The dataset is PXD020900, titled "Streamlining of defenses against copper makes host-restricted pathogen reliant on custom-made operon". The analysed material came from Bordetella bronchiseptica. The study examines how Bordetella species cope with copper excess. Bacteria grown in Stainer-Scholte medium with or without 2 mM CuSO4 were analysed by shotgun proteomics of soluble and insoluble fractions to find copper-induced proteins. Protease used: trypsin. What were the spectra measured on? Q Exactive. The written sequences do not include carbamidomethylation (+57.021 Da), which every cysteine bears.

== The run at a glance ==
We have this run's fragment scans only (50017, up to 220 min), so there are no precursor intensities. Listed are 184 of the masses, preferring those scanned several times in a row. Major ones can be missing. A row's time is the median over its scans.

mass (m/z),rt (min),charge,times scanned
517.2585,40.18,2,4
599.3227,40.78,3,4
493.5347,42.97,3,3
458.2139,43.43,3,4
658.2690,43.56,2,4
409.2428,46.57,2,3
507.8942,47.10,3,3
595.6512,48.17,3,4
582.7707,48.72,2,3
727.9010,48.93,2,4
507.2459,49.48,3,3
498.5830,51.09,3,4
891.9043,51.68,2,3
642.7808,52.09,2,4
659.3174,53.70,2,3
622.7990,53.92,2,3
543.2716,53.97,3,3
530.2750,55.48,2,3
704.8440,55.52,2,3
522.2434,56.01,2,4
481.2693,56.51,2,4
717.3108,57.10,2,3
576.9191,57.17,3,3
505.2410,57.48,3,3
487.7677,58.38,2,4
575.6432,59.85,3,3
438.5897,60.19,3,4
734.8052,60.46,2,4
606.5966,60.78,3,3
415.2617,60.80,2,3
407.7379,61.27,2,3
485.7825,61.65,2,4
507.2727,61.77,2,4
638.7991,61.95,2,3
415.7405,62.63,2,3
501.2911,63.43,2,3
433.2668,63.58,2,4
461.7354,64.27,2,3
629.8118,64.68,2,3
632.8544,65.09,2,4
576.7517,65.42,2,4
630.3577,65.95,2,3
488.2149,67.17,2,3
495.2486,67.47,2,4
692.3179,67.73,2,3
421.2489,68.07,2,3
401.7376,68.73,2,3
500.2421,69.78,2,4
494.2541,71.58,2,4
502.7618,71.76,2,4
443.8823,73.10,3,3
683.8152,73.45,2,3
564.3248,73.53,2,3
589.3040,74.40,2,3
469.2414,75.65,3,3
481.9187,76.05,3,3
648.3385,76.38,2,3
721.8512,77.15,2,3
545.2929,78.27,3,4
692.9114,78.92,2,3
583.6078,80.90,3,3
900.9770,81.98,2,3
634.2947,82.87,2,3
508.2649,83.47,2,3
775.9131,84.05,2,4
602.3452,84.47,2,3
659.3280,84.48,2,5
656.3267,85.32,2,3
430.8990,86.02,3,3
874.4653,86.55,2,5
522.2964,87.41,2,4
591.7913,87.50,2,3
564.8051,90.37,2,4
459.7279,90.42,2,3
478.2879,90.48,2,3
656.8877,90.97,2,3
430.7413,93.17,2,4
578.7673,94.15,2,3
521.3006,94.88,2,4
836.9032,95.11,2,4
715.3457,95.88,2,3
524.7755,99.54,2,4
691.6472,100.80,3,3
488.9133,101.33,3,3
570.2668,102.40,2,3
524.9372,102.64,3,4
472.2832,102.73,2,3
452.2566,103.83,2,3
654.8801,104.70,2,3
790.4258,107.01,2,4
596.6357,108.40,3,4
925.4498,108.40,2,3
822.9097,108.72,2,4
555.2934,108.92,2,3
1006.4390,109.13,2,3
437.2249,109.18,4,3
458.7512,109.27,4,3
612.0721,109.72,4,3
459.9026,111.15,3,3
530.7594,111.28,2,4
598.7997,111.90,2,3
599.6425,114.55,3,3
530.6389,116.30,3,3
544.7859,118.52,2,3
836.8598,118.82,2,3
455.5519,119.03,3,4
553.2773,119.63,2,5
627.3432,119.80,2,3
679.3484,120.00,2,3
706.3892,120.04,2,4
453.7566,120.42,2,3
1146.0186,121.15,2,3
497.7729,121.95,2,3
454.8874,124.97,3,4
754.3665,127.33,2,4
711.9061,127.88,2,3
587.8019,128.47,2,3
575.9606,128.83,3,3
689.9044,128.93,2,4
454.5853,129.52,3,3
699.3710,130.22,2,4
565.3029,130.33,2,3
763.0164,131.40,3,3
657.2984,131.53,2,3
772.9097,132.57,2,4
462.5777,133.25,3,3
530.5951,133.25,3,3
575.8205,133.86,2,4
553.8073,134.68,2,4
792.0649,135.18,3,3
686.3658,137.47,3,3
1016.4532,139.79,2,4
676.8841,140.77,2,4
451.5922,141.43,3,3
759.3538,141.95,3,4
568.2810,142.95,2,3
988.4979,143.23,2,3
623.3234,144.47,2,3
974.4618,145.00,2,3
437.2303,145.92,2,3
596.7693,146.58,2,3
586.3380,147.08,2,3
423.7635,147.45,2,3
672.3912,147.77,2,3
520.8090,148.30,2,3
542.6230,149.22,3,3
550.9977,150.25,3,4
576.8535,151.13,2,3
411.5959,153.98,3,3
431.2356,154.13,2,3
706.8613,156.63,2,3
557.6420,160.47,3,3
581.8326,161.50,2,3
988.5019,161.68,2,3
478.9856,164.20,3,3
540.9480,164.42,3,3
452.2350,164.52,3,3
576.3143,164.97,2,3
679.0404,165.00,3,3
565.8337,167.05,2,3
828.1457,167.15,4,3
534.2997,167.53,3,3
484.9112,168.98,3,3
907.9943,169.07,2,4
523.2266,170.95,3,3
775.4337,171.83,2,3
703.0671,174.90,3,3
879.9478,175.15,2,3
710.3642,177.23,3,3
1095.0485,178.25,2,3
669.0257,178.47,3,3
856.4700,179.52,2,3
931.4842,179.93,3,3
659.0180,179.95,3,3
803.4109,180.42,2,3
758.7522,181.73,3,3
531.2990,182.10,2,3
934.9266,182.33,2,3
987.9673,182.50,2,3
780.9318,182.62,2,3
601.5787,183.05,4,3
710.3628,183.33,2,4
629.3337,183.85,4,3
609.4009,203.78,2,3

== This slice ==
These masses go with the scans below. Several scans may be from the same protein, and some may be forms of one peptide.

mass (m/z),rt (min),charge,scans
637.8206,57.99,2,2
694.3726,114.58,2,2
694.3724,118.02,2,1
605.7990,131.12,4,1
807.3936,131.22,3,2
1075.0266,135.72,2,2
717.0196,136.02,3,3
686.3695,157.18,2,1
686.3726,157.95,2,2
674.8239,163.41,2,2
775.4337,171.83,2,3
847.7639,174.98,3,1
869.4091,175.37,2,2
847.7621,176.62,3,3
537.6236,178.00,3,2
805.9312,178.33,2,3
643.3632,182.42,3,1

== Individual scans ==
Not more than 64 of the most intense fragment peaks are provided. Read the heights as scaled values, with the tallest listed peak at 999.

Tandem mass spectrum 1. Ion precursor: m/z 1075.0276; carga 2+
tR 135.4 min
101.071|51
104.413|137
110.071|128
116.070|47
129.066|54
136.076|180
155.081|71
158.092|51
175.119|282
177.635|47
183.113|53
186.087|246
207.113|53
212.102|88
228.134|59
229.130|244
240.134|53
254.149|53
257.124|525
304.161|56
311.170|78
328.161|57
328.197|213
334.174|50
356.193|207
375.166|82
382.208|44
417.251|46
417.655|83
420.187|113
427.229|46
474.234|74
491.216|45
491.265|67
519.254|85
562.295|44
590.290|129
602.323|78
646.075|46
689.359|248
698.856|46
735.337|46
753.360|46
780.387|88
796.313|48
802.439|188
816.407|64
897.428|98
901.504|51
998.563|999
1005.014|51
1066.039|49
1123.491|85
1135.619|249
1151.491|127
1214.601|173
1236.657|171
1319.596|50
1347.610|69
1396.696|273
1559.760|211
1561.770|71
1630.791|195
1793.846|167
What each peak is: 998.563: y10, 257.124: b4, 175.119: y1, 1396.696: y13, 1135.619: y11, 689.359: y7, 186.087: b3, 229.130: a4, 328.197: a5, 1559.760: y14, 356.193: b5, 1630.791: y15, 802.439: y8, 136.076: imm Y, 1236.657: y12, 1793.846: y16, 590.290: b7, 110.071: imm H, 1151.491: b11, 897.428: y16^2, 780.387: y14^2, 519.254: b6, 1123.491: a11, 602.323: y6, 1347.610: b13, 491.265: y10-NH3^2, 228.134: int GAV, 304.161: y2, 129.066: b2, 158.092: a3, 901.504: y9, 101.071: a2, 334.174: int AVY, 1066.039: precursor-H2O^2, 698.856: y13^2, 753.360: b8, 735.337: b8-H2O, 417.251: y3, 562.295: a7
Hits:
1. GAGAVYAYCTHPVLSGGAIER	confident
Source protein: Ribose-phosphate pyrophosphokinase (prs, Q7WNY4)

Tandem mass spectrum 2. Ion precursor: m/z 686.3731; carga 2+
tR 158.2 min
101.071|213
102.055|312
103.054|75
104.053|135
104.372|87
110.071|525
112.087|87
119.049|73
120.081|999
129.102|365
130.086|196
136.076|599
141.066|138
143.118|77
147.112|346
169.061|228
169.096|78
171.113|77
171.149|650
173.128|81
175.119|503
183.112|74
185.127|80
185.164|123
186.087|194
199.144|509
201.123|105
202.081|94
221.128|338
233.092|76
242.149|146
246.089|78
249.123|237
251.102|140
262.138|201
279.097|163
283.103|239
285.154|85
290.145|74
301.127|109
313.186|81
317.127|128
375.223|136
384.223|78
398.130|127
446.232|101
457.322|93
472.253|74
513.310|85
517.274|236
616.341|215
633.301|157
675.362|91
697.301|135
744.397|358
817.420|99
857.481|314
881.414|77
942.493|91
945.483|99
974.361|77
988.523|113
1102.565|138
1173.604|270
What each peak is: 171.149: a2, 199.144: b2, 175.119: y1, 744.397: y7, 857.481: y8, 1173.604: y11, 517.274: y5, 616.341: y6, 101.071: imm Q, 1102.565: y10, 104.053: imm M, 317.127: int ANM, 988.523: y9, 446.232: y4, 112.087: imm R-NH3, 285.154: int VAN, 384.223: b4, 290.145: y2
Hits:
1. VVANMLQVAGVDR	confident
Source protein: Ribose-phosphate pyrophosphokinase (prs, Q7WNY4)

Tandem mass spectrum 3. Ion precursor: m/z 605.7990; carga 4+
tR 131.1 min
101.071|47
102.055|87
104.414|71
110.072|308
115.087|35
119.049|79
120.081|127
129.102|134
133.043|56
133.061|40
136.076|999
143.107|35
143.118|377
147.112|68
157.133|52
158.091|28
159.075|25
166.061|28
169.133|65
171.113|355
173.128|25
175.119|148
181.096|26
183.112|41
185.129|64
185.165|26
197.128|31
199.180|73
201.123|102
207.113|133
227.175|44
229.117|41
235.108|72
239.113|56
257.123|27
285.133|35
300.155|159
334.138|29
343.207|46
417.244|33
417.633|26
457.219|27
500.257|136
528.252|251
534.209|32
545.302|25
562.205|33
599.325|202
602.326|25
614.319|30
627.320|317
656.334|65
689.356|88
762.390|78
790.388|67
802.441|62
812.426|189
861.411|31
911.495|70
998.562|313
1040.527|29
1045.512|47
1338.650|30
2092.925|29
Relative to scan 1, this peptide measures about 271.13 Da heavier. Shared peaks include that scan's y1, y3, y6, y7, y8 and y10. Shifted by that mass: scan 1's b3 to 457.219 (b5 here), b4 to 528.252 (b6 here), b5 to 627.320 (b7 here), b6 to 790.388 (b8 here), b7 to 861.411 (b9 here).
What each peak is: 136.076: imm Y, 143.118: int AV-CO, 171.113: int AV, 627.320: b7, 998.562: y10, 110.072: imm H, 528.252: b6, 599.325: a7, 175.119: y1, 500.257: a6, 207.113: int YA-CO, 201.123: int LS, 689.356: y7, 102.055: imm E, 762.390: a8, 235.108: int YA, 790.388: b8, 169.133: int PV-CO, 185.129: int AI, 802.441: y8, 239.113: int TH, 133.043: imm C(cam), 157.133: int AI-CO, 183.112: int LS-H2O, 417.244: y3, 562.205: int YCTH, 861.411: b9, 197.128: int PV, 158.091: y1-NH3, 257.123: int GAGA, 457.219: b5, 602.326: y6, 173.128: int LS-CO, 545.302: y5
Hits:
1. DRGAGAVYAYCTHPVLSGGAIER	confident
Source protein: Ribose-phosphate pyrophosphokinase (prs, Q7WNY4)

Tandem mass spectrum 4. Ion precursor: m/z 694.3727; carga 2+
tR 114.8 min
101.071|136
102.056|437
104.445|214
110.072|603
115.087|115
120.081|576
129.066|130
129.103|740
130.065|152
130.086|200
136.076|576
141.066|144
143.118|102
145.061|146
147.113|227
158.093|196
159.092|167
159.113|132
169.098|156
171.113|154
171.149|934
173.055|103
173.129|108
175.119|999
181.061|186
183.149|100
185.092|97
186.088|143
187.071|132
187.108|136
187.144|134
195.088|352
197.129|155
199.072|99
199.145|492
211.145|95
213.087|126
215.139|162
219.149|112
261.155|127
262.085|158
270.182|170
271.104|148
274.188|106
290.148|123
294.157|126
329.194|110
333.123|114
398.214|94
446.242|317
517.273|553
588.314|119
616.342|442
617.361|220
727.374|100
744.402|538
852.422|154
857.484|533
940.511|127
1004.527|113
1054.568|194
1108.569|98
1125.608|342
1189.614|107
Against scan 2, this peptide measures about 16.00 Da heavier. The peaks in common include scan 2's b2, y1, y2, y4, y5, y6, y7 and y8. Moved by the same mass: scan 2's y9 to 1004.527, y11 to 1189.614.
What each peak is: 175.119: y1, 171.149: a2, 517.273: y5, 744.402: y7, 857.484: y8, 199.145: b2, 616.342: y6, 1125.608: y11-CH4SO, 446.242: y4, 158.093: y1-NH3, 1054.568: y10-CH4SO, 270.182: b3, 101.071: imm Q, 290.148: y2, 333.123: int ANM[+15.9949], 1004.527: y9, 1189.614: y11, 727.374: y7-NH3
Hits:
1. VVANM[+15.9949]LQVAGVDR	confident
Source protein: Ribose-phosphate pyrophosphokinase (prs, Q7WNY4)

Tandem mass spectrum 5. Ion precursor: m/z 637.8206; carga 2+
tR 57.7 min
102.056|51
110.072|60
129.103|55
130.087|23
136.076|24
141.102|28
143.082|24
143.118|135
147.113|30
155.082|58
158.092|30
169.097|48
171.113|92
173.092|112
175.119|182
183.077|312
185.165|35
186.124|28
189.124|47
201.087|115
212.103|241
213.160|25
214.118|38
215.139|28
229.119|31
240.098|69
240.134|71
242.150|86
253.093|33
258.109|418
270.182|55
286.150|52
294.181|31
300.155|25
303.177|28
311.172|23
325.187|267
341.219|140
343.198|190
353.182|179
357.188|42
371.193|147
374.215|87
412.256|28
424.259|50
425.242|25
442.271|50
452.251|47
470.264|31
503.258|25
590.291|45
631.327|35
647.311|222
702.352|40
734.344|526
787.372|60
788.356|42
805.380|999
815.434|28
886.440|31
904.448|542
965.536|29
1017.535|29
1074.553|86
What each peak is: 805.380: y8, 904.448: y9, 734.344: y7, 258.109: b3, 183.077: b2-H2O, 647.311: y6, 343.198: a4, 175.119: y1, 353.182: b4-H2O, 371.193: b4, 341.219: int AGLV, 143.118: int GL-CO, 201.087: b2, 173.092: a2, 171.113: int GL, 374.215: y3, 1074.553: y11, 242.150: int AGL, 240.098: b3-H2O, 787.372: y8-H2O, 270.182: int GLV, 286.150: y2-NH3, 102.056: a1, 452.251: b5-H2O, 590.291: y5, 357.188: y3-NH3, 788.356: y8-NH3, 185.165: int LV-CO, 470.264: b5, 886.440: y9-H2O, 158.092: y1-NH3, 1017.535: y10, 303.177: y2, 213.160: int LV, 503.258: y4
Hits:
1. EAGLVASGSEAQR	confident
Source protein: Tyrosine--tRNA ligase (tyrS, Q7WFD0)

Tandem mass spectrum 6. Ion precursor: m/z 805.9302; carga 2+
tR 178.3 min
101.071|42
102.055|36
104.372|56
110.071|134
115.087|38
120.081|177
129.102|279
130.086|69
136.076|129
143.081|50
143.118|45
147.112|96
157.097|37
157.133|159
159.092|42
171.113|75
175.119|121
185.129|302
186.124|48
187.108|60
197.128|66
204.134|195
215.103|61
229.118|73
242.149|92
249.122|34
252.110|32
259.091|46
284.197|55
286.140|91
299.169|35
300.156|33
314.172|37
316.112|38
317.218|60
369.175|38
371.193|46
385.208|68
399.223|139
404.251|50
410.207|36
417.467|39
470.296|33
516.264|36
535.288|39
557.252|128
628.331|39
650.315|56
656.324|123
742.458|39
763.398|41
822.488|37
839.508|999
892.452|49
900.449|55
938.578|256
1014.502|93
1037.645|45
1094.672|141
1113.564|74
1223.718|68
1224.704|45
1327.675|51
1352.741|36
What each peak is: 185.129: b2, 129.102: y1-H2O, 204.134: y2, 157.133: a2, 399.223: b4, 110.071: imm H, 147.112: y1, 1014.502: y9, 286.140: int AVD, 1113.564: y10, 130.086: y1-NH3, 385.208: int AVDV, 317.218: y3, 187.108: y2-NH3, 650.315: y6, 284.197: b3, 900.449: y8, 1327.675: y12, 404.251: y4, 186.124: y2-H2O, 763.398: y7, 535.288: y5, 314.172: int VDV
Hits:
1. LAVDVVNHLDMSLGK	confident
Source protein: Ribose-phosphate pyrophosphokinase (prs, Q7WNY4)

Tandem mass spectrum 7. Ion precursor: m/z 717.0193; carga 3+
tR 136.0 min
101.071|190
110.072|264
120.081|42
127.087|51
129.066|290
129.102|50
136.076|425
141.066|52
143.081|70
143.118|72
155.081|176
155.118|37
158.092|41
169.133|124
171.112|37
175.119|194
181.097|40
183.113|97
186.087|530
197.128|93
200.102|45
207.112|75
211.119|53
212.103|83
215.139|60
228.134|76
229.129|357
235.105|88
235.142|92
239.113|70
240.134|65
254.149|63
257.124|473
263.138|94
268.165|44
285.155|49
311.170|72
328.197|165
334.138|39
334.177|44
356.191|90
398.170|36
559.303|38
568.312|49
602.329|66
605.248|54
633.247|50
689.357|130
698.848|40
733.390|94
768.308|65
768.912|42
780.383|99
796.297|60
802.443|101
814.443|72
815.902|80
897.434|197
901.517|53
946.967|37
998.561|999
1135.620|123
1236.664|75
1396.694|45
Same neutral mass as scan 1, at another charge. The peaks in common include that scan's y9, y10, y11, y12, y13, y13^2, y14^2 and y16^2.
What each peak is: 998.561: y10, 186.087: b3, 257.124: b4, 136.076: imm Y, 229.129: a4, 129.066: b2, 110.072: imm H, 897.434: y16^2, 175.119: y1, 101.071: a2, 328.197: a5, 689.357: y7, 169.133: int PV-CO, 1135.620: y11, 802.443: y8, 780.383: y14^2, 263.138: int VY, 197.128: int PV, 235.142: int VY-CO, 356.191: b5, 235.105: int YA, 815.902: y15^2, 228.134: int GAV, 1236.664: y12, 207.112: int YA-CO, 143.118: int AV-CO, 239.113: b4-H2O, 602.329: y6, 901.517: y9, 568.312: y11^2, 1396.694: y13, 200.102: int AGA, 334.177: int AVY, 158.092: a3, 698.848: y13^2, 559.303: y11-H2O^2, 946.967: y17^2, 171.112: int AV, 398.170: int YAY
Hits:
1. GAGAVYAYCTHPVLSGGAIER	confident
Source protein: Ribose-phosphate pyrophosphokinase (prs, Q7WNY4)

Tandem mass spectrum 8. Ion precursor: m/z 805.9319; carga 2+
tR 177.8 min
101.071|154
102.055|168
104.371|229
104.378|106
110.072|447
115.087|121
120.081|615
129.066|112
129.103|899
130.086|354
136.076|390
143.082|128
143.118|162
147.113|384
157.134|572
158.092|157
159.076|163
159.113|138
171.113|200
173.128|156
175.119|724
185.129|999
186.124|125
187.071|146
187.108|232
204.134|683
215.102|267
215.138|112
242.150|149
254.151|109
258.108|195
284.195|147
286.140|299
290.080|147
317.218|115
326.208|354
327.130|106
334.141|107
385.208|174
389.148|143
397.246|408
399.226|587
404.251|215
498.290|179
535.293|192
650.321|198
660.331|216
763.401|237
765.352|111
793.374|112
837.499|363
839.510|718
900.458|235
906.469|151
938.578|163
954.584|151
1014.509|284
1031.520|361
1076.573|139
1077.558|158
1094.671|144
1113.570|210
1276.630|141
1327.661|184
The same precursor as scan 6. Recurring here: scan 6's y4, y5, y6, y7, y8, y9, y10 and y12.
What each peak is: 185.129: b2, 129.103: y1-H2O, 204.134: y2, 399.226: b4, 157.134: a2, 110.072: imm H, 147.113: y1, 130.086: y1-NH3, 286.140: int AVD, 1014.509: y9, 763.401: y7, 900.458: y8, 187.108: y2-NH3, 404.251: y4, 1113.570: y10, 650.321: y6, 535.293: y5, 1327.661: y12, 498.290: b5, 385.208: int AVDV, 284.195: b3, 1276.630: b12-H2O, 1076.573: b10, 186.124: y2-H2O, 317.218: y3
Hits:
1. LAVDVVNHLDMSLGK	confident
Source protein: Ribose-phosphate pyrophosphokinase (prs, Q7WNY4)

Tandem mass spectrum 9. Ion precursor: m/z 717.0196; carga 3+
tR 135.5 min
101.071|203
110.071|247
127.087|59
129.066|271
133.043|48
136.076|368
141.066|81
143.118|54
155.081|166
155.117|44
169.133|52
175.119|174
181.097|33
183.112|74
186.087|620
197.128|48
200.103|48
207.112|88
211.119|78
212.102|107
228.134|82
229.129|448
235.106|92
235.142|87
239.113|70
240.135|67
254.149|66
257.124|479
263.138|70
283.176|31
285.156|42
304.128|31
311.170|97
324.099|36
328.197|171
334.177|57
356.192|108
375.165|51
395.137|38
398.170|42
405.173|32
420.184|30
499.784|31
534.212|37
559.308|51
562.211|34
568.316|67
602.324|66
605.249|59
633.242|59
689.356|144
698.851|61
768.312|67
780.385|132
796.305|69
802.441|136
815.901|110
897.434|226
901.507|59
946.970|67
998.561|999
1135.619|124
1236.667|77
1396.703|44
The same precursor as scan 7. Recurring here: that scan's y11^2, y12, y13, y13^2, y14^2, y15^2, y16^2 and y17^2.
What each peak is: 998.561: y10, 186.087: b3, 257.124: b4, 229.129: a4, 136.076: imm Y, 129.066: b2, 110.071: imm H, 897.434: y16^2, 101.071: a2, 175.119: y1, 328.197: a5, 689.356: y7, 802.441: y8, 780.385: y14^2, 1135.619: y11, 815.901: y15^2, 356.192: b5, 235.106: int YA, 207.112: int YA-CO, 235.142: int VY-CO, 228.134: int GAV, 1236.667: y12, 239.113: b4-H2O, 263.138: int VY, 946.970: y17^2, 568.316: y11^2, 602.324: y6, 698.851: y13^2, 901.507: y9, 334.177: int AVY, 169.133: int PV-CO, 559.308: y11-H2O^2, 197.128: int PV, 133.043: imm C(cam), 200.103: int AGA, 1396.703: y13, 398.170: int YAY, 395.137: int AYC, 324.099: int YC, 562.211: int YCTH, 499.784: y10^2
Hits:
1. GAGAVYAYCTHPVLSGGAIER	confident
Source protein: Ribose-phosphate pyrophosphokinase (prs, Q7WNY4)

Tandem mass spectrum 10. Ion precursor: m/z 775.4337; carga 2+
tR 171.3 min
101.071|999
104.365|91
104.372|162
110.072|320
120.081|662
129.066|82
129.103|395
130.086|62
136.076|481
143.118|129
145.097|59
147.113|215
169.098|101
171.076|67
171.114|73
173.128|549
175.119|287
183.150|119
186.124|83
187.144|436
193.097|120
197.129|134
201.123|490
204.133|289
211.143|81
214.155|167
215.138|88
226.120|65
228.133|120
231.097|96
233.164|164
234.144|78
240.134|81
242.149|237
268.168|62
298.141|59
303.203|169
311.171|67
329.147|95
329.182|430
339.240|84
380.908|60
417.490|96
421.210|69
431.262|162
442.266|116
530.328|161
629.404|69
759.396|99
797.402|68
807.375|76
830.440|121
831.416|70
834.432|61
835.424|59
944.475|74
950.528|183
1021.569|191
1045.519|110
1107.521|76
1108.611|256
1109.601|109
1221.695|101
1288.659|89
What each peak is: 101.071: imm Q, 173.128: a2, 201.123: b2, 136.076: imm Y, 329.182: b3, 129.103: y1-H2O, 204.133: y2, 147.113: y1, 1021.569: y10, 950.528: y9, 303.203: y3, 431.262: y4, 530.328: y5, 442.266: b4, 1221.695: y12, 186.124: y2-H2O, 421.210: int GTYV, 629.404: y6, 311.171: b3-H2O, 130.086: y1-NH3
Hits:
1. SLQLSAGTYVVQVGK	confident
Source protein: Tyrosine--tRNA ligase (tyrS, Q7WFD0)

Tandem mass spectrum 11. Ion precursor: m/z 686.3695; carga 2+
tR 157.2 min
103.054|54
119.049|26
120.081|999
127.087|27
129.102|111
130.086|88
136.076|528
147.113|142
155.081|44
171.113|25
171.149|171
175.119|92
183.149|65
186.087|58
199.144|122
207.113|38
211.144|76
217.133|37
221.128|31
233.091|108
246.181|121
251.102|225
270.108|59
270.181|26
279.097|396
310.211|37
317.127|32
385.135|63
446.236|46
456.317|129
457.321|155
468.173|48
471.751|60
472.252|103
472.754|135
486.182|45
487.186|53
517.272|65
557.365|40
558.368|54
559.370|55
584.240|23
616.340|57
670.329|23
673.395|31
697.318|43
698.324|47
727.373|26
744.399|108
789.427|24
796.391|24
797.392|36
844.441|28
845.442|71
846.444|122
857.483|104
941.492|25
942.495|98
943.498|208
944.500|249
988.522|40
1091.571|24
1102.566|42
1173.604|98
Same precursor as scan 2. The peaks in common include scan 2's y4, y5, y6, y7, y8, y9, y10 and y11.
What each peak is: 171.149: a2, 199.144: b2, 744.399: y7, 857.483: y8, 1173.604: y11, 175.119: y1, 517.272: y5, 616.340: y6, 446.236: y4, 1102.566: y10, 988.522: y9, 727.373: y7-NH3, 270.181: b3
Hits:
1. VVANMLQVAGVDR	fairly confident
Source protein: Ribose-phosphate pyrophosphokinase (prs, Q7WNY4)

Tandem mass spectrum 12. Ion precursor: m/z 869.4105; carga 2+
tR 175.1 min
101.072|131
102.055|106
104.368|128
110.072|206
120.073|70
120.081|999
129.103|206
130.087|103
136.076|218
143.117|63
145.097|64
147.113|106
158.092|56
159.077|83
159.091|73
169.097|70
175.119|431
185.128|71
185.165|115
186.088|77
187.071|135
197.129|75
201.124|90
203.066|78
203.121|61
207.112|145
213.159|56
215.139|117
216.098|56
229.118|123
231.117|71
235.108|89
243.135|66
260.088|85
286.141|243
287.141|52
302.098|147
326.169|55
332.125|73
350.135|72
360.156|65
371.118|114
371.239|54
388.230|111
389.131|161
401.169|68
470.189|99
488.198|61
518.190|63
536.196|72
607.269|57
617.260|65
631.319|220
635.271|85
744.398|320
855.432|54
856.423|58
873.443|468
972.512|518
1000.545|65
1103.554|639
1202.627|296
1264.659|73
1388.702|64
What each peak is: 120.081: imm F, 1103.554: y9, 972.512: y8, 873.443: y7, 175.119: y1, 744.398: y6, 1202.627: y10, 286.141: int GEV, 631.319: y5, 389.131: int SDGE, 302.098: int DGE, 207.112: a2, 187.071: int GE, 229.118: int EV, 215.139: int EI-CO, 388.230: y3, 102.055: imm E, 201.124: int EV-CO, 235.108: b2, 260.088: int SDG, 635.271: b6, 159.077: int GE-CO, 203.066: int SD, 332.125: b3-H2O, 536.196: b5, 350.135: b3, 231.117: int VM, 401.169: int DGEV, 243.135: int EI, 360.156: int EVM, 617.260: b6-H2O, 1388.702: y12, 518.190: b5-H2O, 203.121: int VM-CO, 856.423: y7-NH3, 158.092: y1-NH3, 855.432: y7-H2O
Hits:
1. FSDGEVMVEINENVR	confident
Source protein: Ribose-phosphate pyrophosphokinase (prs, Q7WNY4)

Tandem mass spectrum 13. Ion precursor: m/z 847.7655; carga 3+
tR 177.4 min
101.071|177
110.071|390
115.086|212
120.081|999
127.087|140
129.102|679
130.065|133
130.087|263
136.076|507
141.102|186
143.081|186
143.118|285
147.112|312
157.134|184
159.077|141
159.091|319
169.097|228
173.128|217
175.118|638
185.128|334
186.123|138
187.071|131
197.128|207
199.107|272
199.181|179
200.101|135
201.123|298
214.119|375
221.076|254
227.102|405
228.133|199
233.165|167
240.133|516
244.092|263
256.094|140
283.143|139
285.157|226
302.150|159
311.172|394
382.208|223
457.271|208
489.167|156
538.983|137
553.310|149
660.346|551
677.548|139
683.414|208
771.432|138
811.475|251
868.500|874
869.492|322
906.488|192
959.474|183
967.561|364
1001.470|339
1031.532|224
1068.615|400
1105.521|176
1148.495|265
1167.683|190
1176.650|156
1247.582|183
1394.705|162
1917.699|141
What each peak is: 120.081: imm F, 868.500: y9, 175.118: y1, 660.346: b6, 1068.615: y11, 214.119: int VGG, 967.561: y10, 1001.470: b9, 1148.495: b10, 244.092: int DGA, 811.475: y8, 285.157: int VGGA, 683.414: y6, 1167.683: y12, 101.071: imm Q, 489.167: int PEDM[+15.9949]
Hits:
1. FRDGAIPEDM[+15.9949]PEVTVGGAPQGILR	fairly confident
Source protein: Tyrosine--tRNA ligase (tyrS, Q7WFD0)

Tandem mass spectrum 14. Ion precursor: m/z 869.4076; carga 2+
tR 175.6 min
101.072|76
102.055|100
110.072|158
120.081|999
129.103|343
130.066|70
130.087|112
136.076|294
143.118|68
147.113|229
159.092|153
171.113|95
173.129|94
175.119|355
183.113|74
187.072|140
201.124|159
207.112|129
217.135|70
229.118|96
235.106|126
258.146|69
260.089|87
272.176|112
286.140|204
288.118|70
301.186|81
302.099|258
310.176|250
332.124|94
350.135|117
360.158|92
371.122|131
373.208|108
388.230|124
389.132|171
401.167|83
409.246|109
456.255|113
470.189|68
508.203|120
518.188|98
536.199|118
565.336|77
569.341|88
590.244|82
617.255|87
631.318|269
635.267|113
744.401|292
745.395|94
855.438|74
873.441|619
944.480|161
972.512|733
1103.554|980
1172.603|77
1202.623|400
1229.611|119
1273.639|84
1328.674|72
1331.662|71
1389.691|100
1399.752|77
Same precursor as scan 12. Recurring here: that scan's y1, y3, y5, y6, y7, y8, y9 and y10.
What each peak is: 120.081: imm F, 1103.554: y9, 972.512: y8, 873.441: y7, 1202.623: y10, 175.119: y1, 744.401: y6, 631.318: y5, 302.099: int DGE, 286.140: int GEV, 389.132: int SDGE, 201.124: int EV-CO, 187.072: int GE, 207.112: a2, 235.106: b2, 388.230: y3, 508.203: a5, 536.199: b5, 350.135: b3, 635.267: b6, 102.055: imm E, 518.188: b5-H2O, 229.118: int EV, 332.124: b3-H2O, 360.158: int EVM, 617.255: b6-H2O, 260.089: int SDG, 401.167: int DGEV, 855.438: y7-H2O, 1331.662: y11
Hits:
1. FSDGEVMVEINENVR	confident
Source protein: Ribose-phosphate pyrophosphokinase (prs, Q7WNY4)

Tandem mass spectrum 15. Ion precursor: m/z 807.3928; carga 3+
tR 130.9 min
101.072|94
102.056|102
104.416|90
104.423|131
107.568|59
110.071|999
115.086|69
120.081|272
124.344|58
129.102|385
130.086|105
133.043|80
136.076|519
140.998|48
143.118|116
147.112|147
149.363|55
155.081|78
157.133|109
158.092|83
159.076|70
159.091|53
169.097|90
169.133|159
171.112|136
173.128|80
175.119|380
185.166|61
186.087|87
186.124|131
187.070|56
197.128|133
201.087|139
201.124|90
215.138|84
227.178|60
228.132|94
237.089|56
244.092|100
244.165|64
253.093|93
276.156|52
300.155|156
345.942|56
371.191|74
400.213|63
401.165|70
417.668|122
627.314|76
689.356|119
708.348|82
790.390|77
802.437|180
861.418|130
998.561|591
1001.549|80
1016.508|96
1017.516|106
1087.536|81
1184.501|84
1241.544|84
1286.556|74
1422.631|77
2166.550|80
The same neutral mass as scan 3, in a different charge state and at about the same time. Shared peaks include that scan's b7, b8, b9, y1, y7, y8 and y10.
What each peak is: 110.071: imm H, 998.561: y10, 136.076: imm Y, 175.119: y1, 802.437: y8, 169.133: int PV-CO, 171.112: int AV, 197.128: int PV, 861.418: b9, 689.356: y7, 143.118: int AV-CO, 102.056: imm E, 228.132: int GAV, 201.124: int LS, 186.087: int GAG, 1184.501: b11, 158.092: y1-NH3, 173.128: int LS-CO, 133.043: imm C(cam), 790.390: b8, 1422.631: b13, 627.314: b7, 371.191: int GAIE, 400.213: y3-NH3
Hits:
1. DRGAGAVYAYCTHPVLSGGAIER	fairly confident
Source protein: Ribose-phosphate pyrophosphokinase (prs, Q7WNY4)

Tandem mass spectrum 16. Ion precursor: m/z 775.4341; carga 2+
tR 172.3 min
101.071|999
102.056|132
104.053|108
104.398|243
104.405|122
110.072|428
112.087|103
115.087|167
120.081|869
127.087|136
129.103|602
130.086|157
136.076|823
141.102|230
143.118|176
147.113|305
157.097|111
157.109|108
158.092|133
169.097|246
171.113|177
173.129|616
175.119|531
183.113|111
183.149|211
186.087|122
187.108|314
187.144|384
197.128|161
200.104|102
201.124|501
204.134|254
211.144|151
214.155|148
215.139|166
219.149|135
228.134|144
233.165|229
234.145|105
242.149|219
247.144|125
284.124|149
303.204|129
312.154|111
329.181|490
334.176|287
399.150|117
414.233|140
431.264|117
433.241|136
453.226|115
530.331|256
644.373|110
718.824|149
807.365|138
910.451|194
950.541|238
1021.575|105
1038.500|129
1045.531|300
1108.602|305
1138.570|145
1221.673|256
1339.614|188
The same precursor as scan 10. Recurring here: scan 10's y1, y2, y3, y4, y5, y9, y10 and y12.
What each peak is: 101.071: imm Q, 136.076: imm Y, 173.129: a2, 129.103: y1-H2O, 201.124: b2, 329.181: b3, 187.108: y2-NH3, 147.113: y1, 1108.602: y11, 530.331: y5, 1221.673: y12, 204.134: y2, 950.541: y9, 130.086: y1-NH3, 414.233: y4-NH3, 303.204: y3, 431.264: y4, 312.154: b3-NH3, 183.113: b2-H2O, 1021.575: y10
Hits:
1. SLQLSAGTYVVQVGK	confident
Source protein: Tyrosine--tRNA ligase (tyrS, Q7WFD0)

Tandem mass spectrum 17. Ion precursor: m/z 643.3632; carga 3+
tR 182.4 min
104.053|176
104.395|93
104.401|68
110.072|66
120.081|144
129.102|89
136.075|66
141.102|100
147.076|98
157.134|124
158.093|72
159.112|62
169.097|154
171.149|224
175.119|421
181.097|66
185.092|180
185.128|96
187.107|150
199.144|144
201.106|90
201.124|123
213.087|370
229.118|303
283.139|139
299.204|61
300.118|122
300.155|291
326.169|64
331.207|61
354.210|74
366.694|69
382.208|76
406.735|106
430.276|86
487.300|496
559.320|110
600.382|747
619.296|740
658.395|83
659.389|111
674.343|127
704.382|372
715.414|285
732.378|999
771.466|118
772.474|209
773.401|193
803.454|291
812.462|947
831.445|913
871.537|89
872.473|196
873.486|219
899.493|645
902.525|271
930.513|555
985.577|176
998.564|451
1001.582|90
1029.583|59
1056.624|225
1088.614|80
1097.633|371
What each peak is: 732.378: b6, 812.462: y8, 831.445: b7, 600.382: y6, 619.296: b5, 899.493: y9, 930.513: b8, 487.300: y5, 998.564: y10, 175.119: y1, 704.382: a6, 1097.633: y11, 213.087: int PD, 803.454: a7, 715.414: y7, 902.525: a8, 171.149: int VV-CO, 185.092: int SP, 169.097: int VS-H2O, 187.107: int VS, 120.081: imm F, 199.144: int VV, 300.118: int SPD, 406.735: y8^2, 1001.582: a9, 430.276: y4, 158.093: y1-NH3, 366.694: b6^2, 326.169: int PDI, 159.112: int VS-CO, 1029.583: b9
Hits:
1. RNFSNLVVVSPDIGGVVR	confident
Source protein: Ribose-phosphate pyrophosphokinase (prs, Q7WNY4)
Probably mixed in: LDAIVVDEVVGR (2+), giving 229.118: b2, 300.155: b3, 331.207: y3, 559.320: y5, 674.343: y6

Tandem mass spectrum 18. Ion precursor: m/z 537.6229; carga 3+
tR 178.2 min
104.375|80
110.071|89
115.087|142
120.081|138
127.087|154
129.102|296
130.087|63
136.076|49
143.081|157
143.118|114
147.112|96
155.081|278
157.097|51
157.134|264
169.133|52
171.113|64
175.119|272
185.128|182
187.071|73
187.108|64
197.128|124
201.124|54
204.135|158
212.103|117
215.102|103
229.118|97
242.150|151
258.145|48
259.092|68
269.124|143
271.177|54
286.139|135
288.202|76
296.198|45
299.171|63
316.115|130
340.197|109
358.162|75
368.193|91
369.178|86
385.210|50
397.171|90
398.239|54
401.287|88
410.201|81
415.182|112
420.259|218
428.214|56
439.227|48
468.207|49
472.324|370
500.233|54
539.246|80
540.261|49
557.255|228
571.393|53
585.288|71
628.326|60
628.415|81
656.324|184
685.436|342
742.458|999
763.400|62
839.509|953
Same neutral mass as scan 6, in a different charge state and at about the same time. Recurring here: scan 6's b2, y1, y2 and y7.
What each peak is: 129.102: y1-H2O, 157.134: a2, 185.128: b2, 204.135: y2, 147.112: y1, 110.071: imm H, 187.108: y2-NH3, 130.087: y1-NH3, 763.400: y7
Hits:
1. LAVDVVNHLDMSLGK	fairly confident
Source protein: Ribose-phosphate pyrophosphokinase (prs, Q7WNY4)

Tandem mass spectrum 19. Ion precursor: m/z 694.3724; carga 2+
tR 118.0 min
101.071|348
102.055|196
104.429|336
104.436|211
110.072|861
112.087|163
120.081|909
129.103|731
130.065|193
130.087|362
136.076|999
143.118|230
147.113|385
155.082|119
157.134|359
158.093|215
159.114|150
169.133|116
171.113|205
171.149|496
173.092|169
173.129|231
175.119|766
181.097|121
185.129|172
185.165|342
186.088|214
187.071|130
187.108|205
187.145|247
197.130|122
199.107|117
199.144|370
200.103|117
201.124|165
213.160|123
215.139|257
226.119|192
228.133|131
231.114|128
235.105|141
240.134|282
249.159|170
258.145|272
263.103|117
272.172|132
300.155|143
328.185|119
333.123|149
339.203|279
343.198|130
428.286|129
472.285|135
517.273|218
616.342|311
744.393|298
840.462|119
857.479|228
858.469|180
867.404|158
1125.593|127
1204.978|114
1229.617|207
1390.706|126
Same precursor as scan 4, but 3 min later. Recurring here: that scan's b2, y1, y5, y6, y7 and y8.
What each peak is: 175.119: y1, 171.149: a2, 199.144: b2, 101.071: imm Q, 616.342: y6, 744.393: y7, 857.479: y8, 517.273: y5, 158.093: y1-NH3, 112.087: imm R-NH3, 840.462: y8-NH3
Hits:
1. VVANM[+15.9949]LQVAGVDR	confident
Source protein: Ribose-phosphate pyrophosphokinase (prs, Q7WNY4)

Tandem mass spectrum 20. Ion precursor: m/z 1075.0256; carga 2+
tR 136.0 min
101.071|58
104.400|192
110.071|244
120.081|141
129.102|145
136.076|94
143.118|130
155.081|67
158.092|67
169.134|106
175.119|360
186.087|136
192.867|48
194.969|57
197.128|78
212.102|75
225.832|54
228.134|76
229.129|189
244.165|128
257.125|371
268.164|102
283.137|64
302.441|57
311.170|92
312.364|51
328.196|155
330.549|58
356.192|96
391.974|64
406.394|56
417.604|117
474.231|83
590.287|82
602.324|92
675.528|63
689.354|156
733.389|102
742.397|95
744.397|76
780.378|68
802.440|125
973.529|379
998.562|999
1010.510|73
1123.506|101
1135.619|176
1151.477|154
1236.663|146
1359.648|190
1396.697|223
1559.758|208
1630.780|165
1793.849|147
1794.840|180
Same neutral mass as scan 9, in a different charge state and at about the same time. The peaks in common include scan 9's y6, y7, y8, y10, y11, y12, y13 and y14^2.
What each peak is: 998.562: y10, 257.125: b4, 175.119: y1, 110.071: imm H, 1396.697: y13, 1559.758: y14, 229.129: a4, 1794.840: y16 iso1, 1135.619: y11, 1630.780: y15, 689.354: y7, 328.196: a5, 1151.477: b11, 1793.849: y16, 1236.663: y12, 186.087: b3, 802.440: y8, 169.134: int PV-CO, 356.192: b5, 136.076: imm Y, 602.324: y6, 590.287: b7, 197.128: int PV, 228.134: int GAV, 780.378: y14^2, 158.092: a3, 101.071: a2
Hits:
1. GAGAVYAYCTHPVLSGGAIER	confident
Source protein: Ribose-phosphate pyrophosphokinase (prs, Q7WNY4)

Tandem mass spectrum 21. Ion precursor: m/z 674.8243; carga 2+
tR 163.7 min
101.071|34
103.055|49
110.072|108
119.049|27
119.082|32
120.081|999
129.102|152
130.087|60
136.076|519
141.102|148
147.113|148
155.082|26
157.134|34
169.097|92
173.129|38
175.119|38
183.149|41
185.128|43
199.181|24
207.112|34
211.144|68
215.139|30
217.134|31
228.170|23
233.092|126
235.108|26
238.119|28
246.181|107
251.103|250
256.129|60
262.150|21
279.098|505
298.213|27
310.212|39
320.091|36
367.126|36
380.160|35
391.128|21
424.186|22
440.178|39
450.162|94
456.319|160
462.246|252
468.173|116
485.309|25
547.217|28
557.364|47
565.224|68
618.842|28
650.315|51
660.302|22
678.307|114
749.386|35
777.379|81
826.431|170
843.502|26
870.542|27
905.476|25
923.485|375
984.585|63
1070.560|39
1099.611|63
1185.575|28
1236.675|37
What each peak is: no ion series assigned
Hits: unknown

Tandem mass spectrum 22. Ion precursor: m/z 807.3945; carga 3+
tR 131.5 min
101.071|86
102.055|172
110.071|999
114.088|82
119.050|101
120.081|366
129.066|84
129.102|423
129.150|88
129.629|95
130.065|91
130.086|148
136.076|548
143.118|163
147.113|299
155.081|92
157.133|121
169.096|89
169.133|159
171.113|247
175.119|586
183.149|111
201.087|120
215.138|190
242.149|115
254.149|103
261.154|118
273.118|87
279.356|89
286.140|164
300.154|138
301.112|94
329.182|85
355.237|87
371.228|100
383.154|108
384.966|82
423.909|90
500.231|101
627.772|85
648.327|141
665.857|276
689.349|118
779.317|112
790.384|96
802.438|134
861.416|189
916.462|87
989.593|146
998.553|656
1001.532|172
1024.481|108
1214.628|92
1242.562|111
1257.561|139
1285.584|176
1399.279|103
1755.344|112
Same precursor as scan 15. Shared peaks include scan 15's b8, b9, y1, y7, y8 and y10.
What each peak is: 110.071: imm H, 998.553: y10, 175.119: y1, 136.076: imm Y, 861.416: b9, 1285.584: b12, 102.055: imm E, 1257.561: a12, 802.438: y8, 689.349: y7, 242.149: int GAI, 1024.481: b10, 790.384: b8, 273.118: int SGGA
Hits:
1. DRGAGAVYAYCTHPVLSGGAIER	fairly confident
Source protein: Ribose-phosphate pyrophosphokinase (prs, Q7WNY4)

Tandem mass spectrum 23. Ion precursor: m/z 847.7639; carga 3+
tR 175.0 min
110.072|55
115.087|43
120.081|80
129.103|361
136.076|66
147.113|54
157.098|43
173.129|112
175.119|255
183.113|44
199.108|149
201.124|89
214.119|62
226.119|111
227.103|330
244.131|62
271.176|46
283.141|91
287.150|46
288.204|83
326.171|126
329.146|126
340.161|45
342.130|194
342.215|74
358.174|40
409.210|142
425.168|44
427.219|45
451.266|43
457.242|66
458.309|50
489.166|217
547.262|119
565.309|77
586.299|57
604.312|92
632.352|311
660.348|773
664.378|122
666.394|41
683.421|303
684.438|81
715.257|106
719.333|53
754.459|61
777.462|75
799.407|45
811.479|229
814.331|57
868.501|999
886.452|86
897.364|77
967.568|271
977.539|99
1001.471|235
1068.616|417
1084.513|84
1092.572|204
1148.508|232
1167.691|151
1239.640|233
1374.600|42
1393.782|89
Same precursor as scan 13, but 2 min earlier. Shared peaks include scan 13's b10, y1, y6, y8, y9, y10, y11 and y12.
What each peak is: 868.501: y9, 660.348: b6, 1068.616: y11, 227.103: int PE, 632.352: a6, 683.421: y6, 967.568: y10, 175.119: y1, 1001.471: b9, 1148.508: b10, 811.479: y8, 489.166: int PEDM[+15.9949], 342.130: int PED, 1167.691: y12, 199.108: int PE-CO, 326.171: int PEV, 547.262: b5, 173.129: int VT-CO, 226.119: int PQ, 715.257: int PEDM[+15.9949]PE, 283.141: int PQG, 201.124: int VT, 1393.782: y14, 886.452: b8, 1084.513: b10-CH4SO, 288.204: y2, 120.081: imm F, 342.215: y6^2, 754.459: y7, 458.309: y4, 287.150: b2-NH3, 271.176: y2-NH3, 427.219: int PEVT, 183.113: int VT-H2O, 1374.600: b12, 666.394: y6-NH3
Hits:
1. FRDGAIPEDM[+15.9949]PEVTVGGAPQGILR	confident
Source protein: Tyrosine--tRNA ligase (tyrS, Q7WFD0)
Probably mixed in: VGGDKFDEAIVNYIR (2+), giving 157.098: b2, 214.119: b3, 329.146: b4, 451.266: y3, 457.242: b5, 565.309: y4, 604.312: b6, 664.378: y5, 719.333: b7, 777.462: y6, 977.539: y8, 1092.572: y9, 1239.640: y10

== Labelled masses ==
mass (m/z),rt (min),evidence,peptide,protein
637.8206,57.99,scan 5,EAGLVASGSEAQR,tyrS
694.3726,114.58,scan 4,VVANM[+15.9949]LQVAGVDR,prs
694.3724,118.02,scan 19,VVANM[+15.9949]LQVAGVDR,prs
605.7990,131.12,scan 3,DRGAGAVYAYCTHPVLSGGAIER,prs
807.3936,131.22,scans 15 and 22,DRGAGAVYAYCTHPVLSGGAIER,prs
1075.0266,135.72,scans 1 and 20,GAGAVYAYCTHPVLSGGAIER,prs
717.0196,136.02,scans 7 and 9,GAGAVYAYCTHPVLSGGAIER,prs
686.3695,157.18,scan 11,VVANMLQVAGVDR,prs
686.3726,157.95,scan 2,VVANMLQVAGVDR,prs
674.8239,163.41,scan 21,unassigned,-
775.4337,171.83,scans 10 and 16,SLQLSAGTYVVQVGK,tyrS
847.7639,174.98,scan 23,FRDGAIPEDM[+15.9949]PEVTVGGAPQGILR,tyrS
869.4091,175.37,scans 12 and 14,FSDGEVMVEINENVR,prs
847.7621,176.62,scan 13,FRDGAIPEDM[+15.9949]PEVTVGGAPQGILR,tyrS
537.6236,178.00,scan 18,LAVDVVNHLDMSLGK,prs
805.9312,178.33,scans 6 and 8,LAVDVVNHLDMSLGK,prs
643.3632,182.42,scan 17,RNFSNLVVVSPDIGGVVR,prs

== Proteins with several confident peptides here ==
- Scans 1, 2, 3, 4, 6, 7, 8, 9, 11, 12, 14, 15, 17, 18, 19, 20 and 22: 6 peptides of Ribose-phosphate pyrophosphokinase (prs, Q7WNY4). These scans cover residues 11-25, 31-45, 108-120, 155-172 and 233-255 of its 310 residues.
- Scans 5, 10, 13, 16 and 23: 3 peptides of Tyrosine--tRNA ligase (tyrS, Q7WFD0). These scans cover residues 328-351, 355-367 and 385-399 of its 409 residues.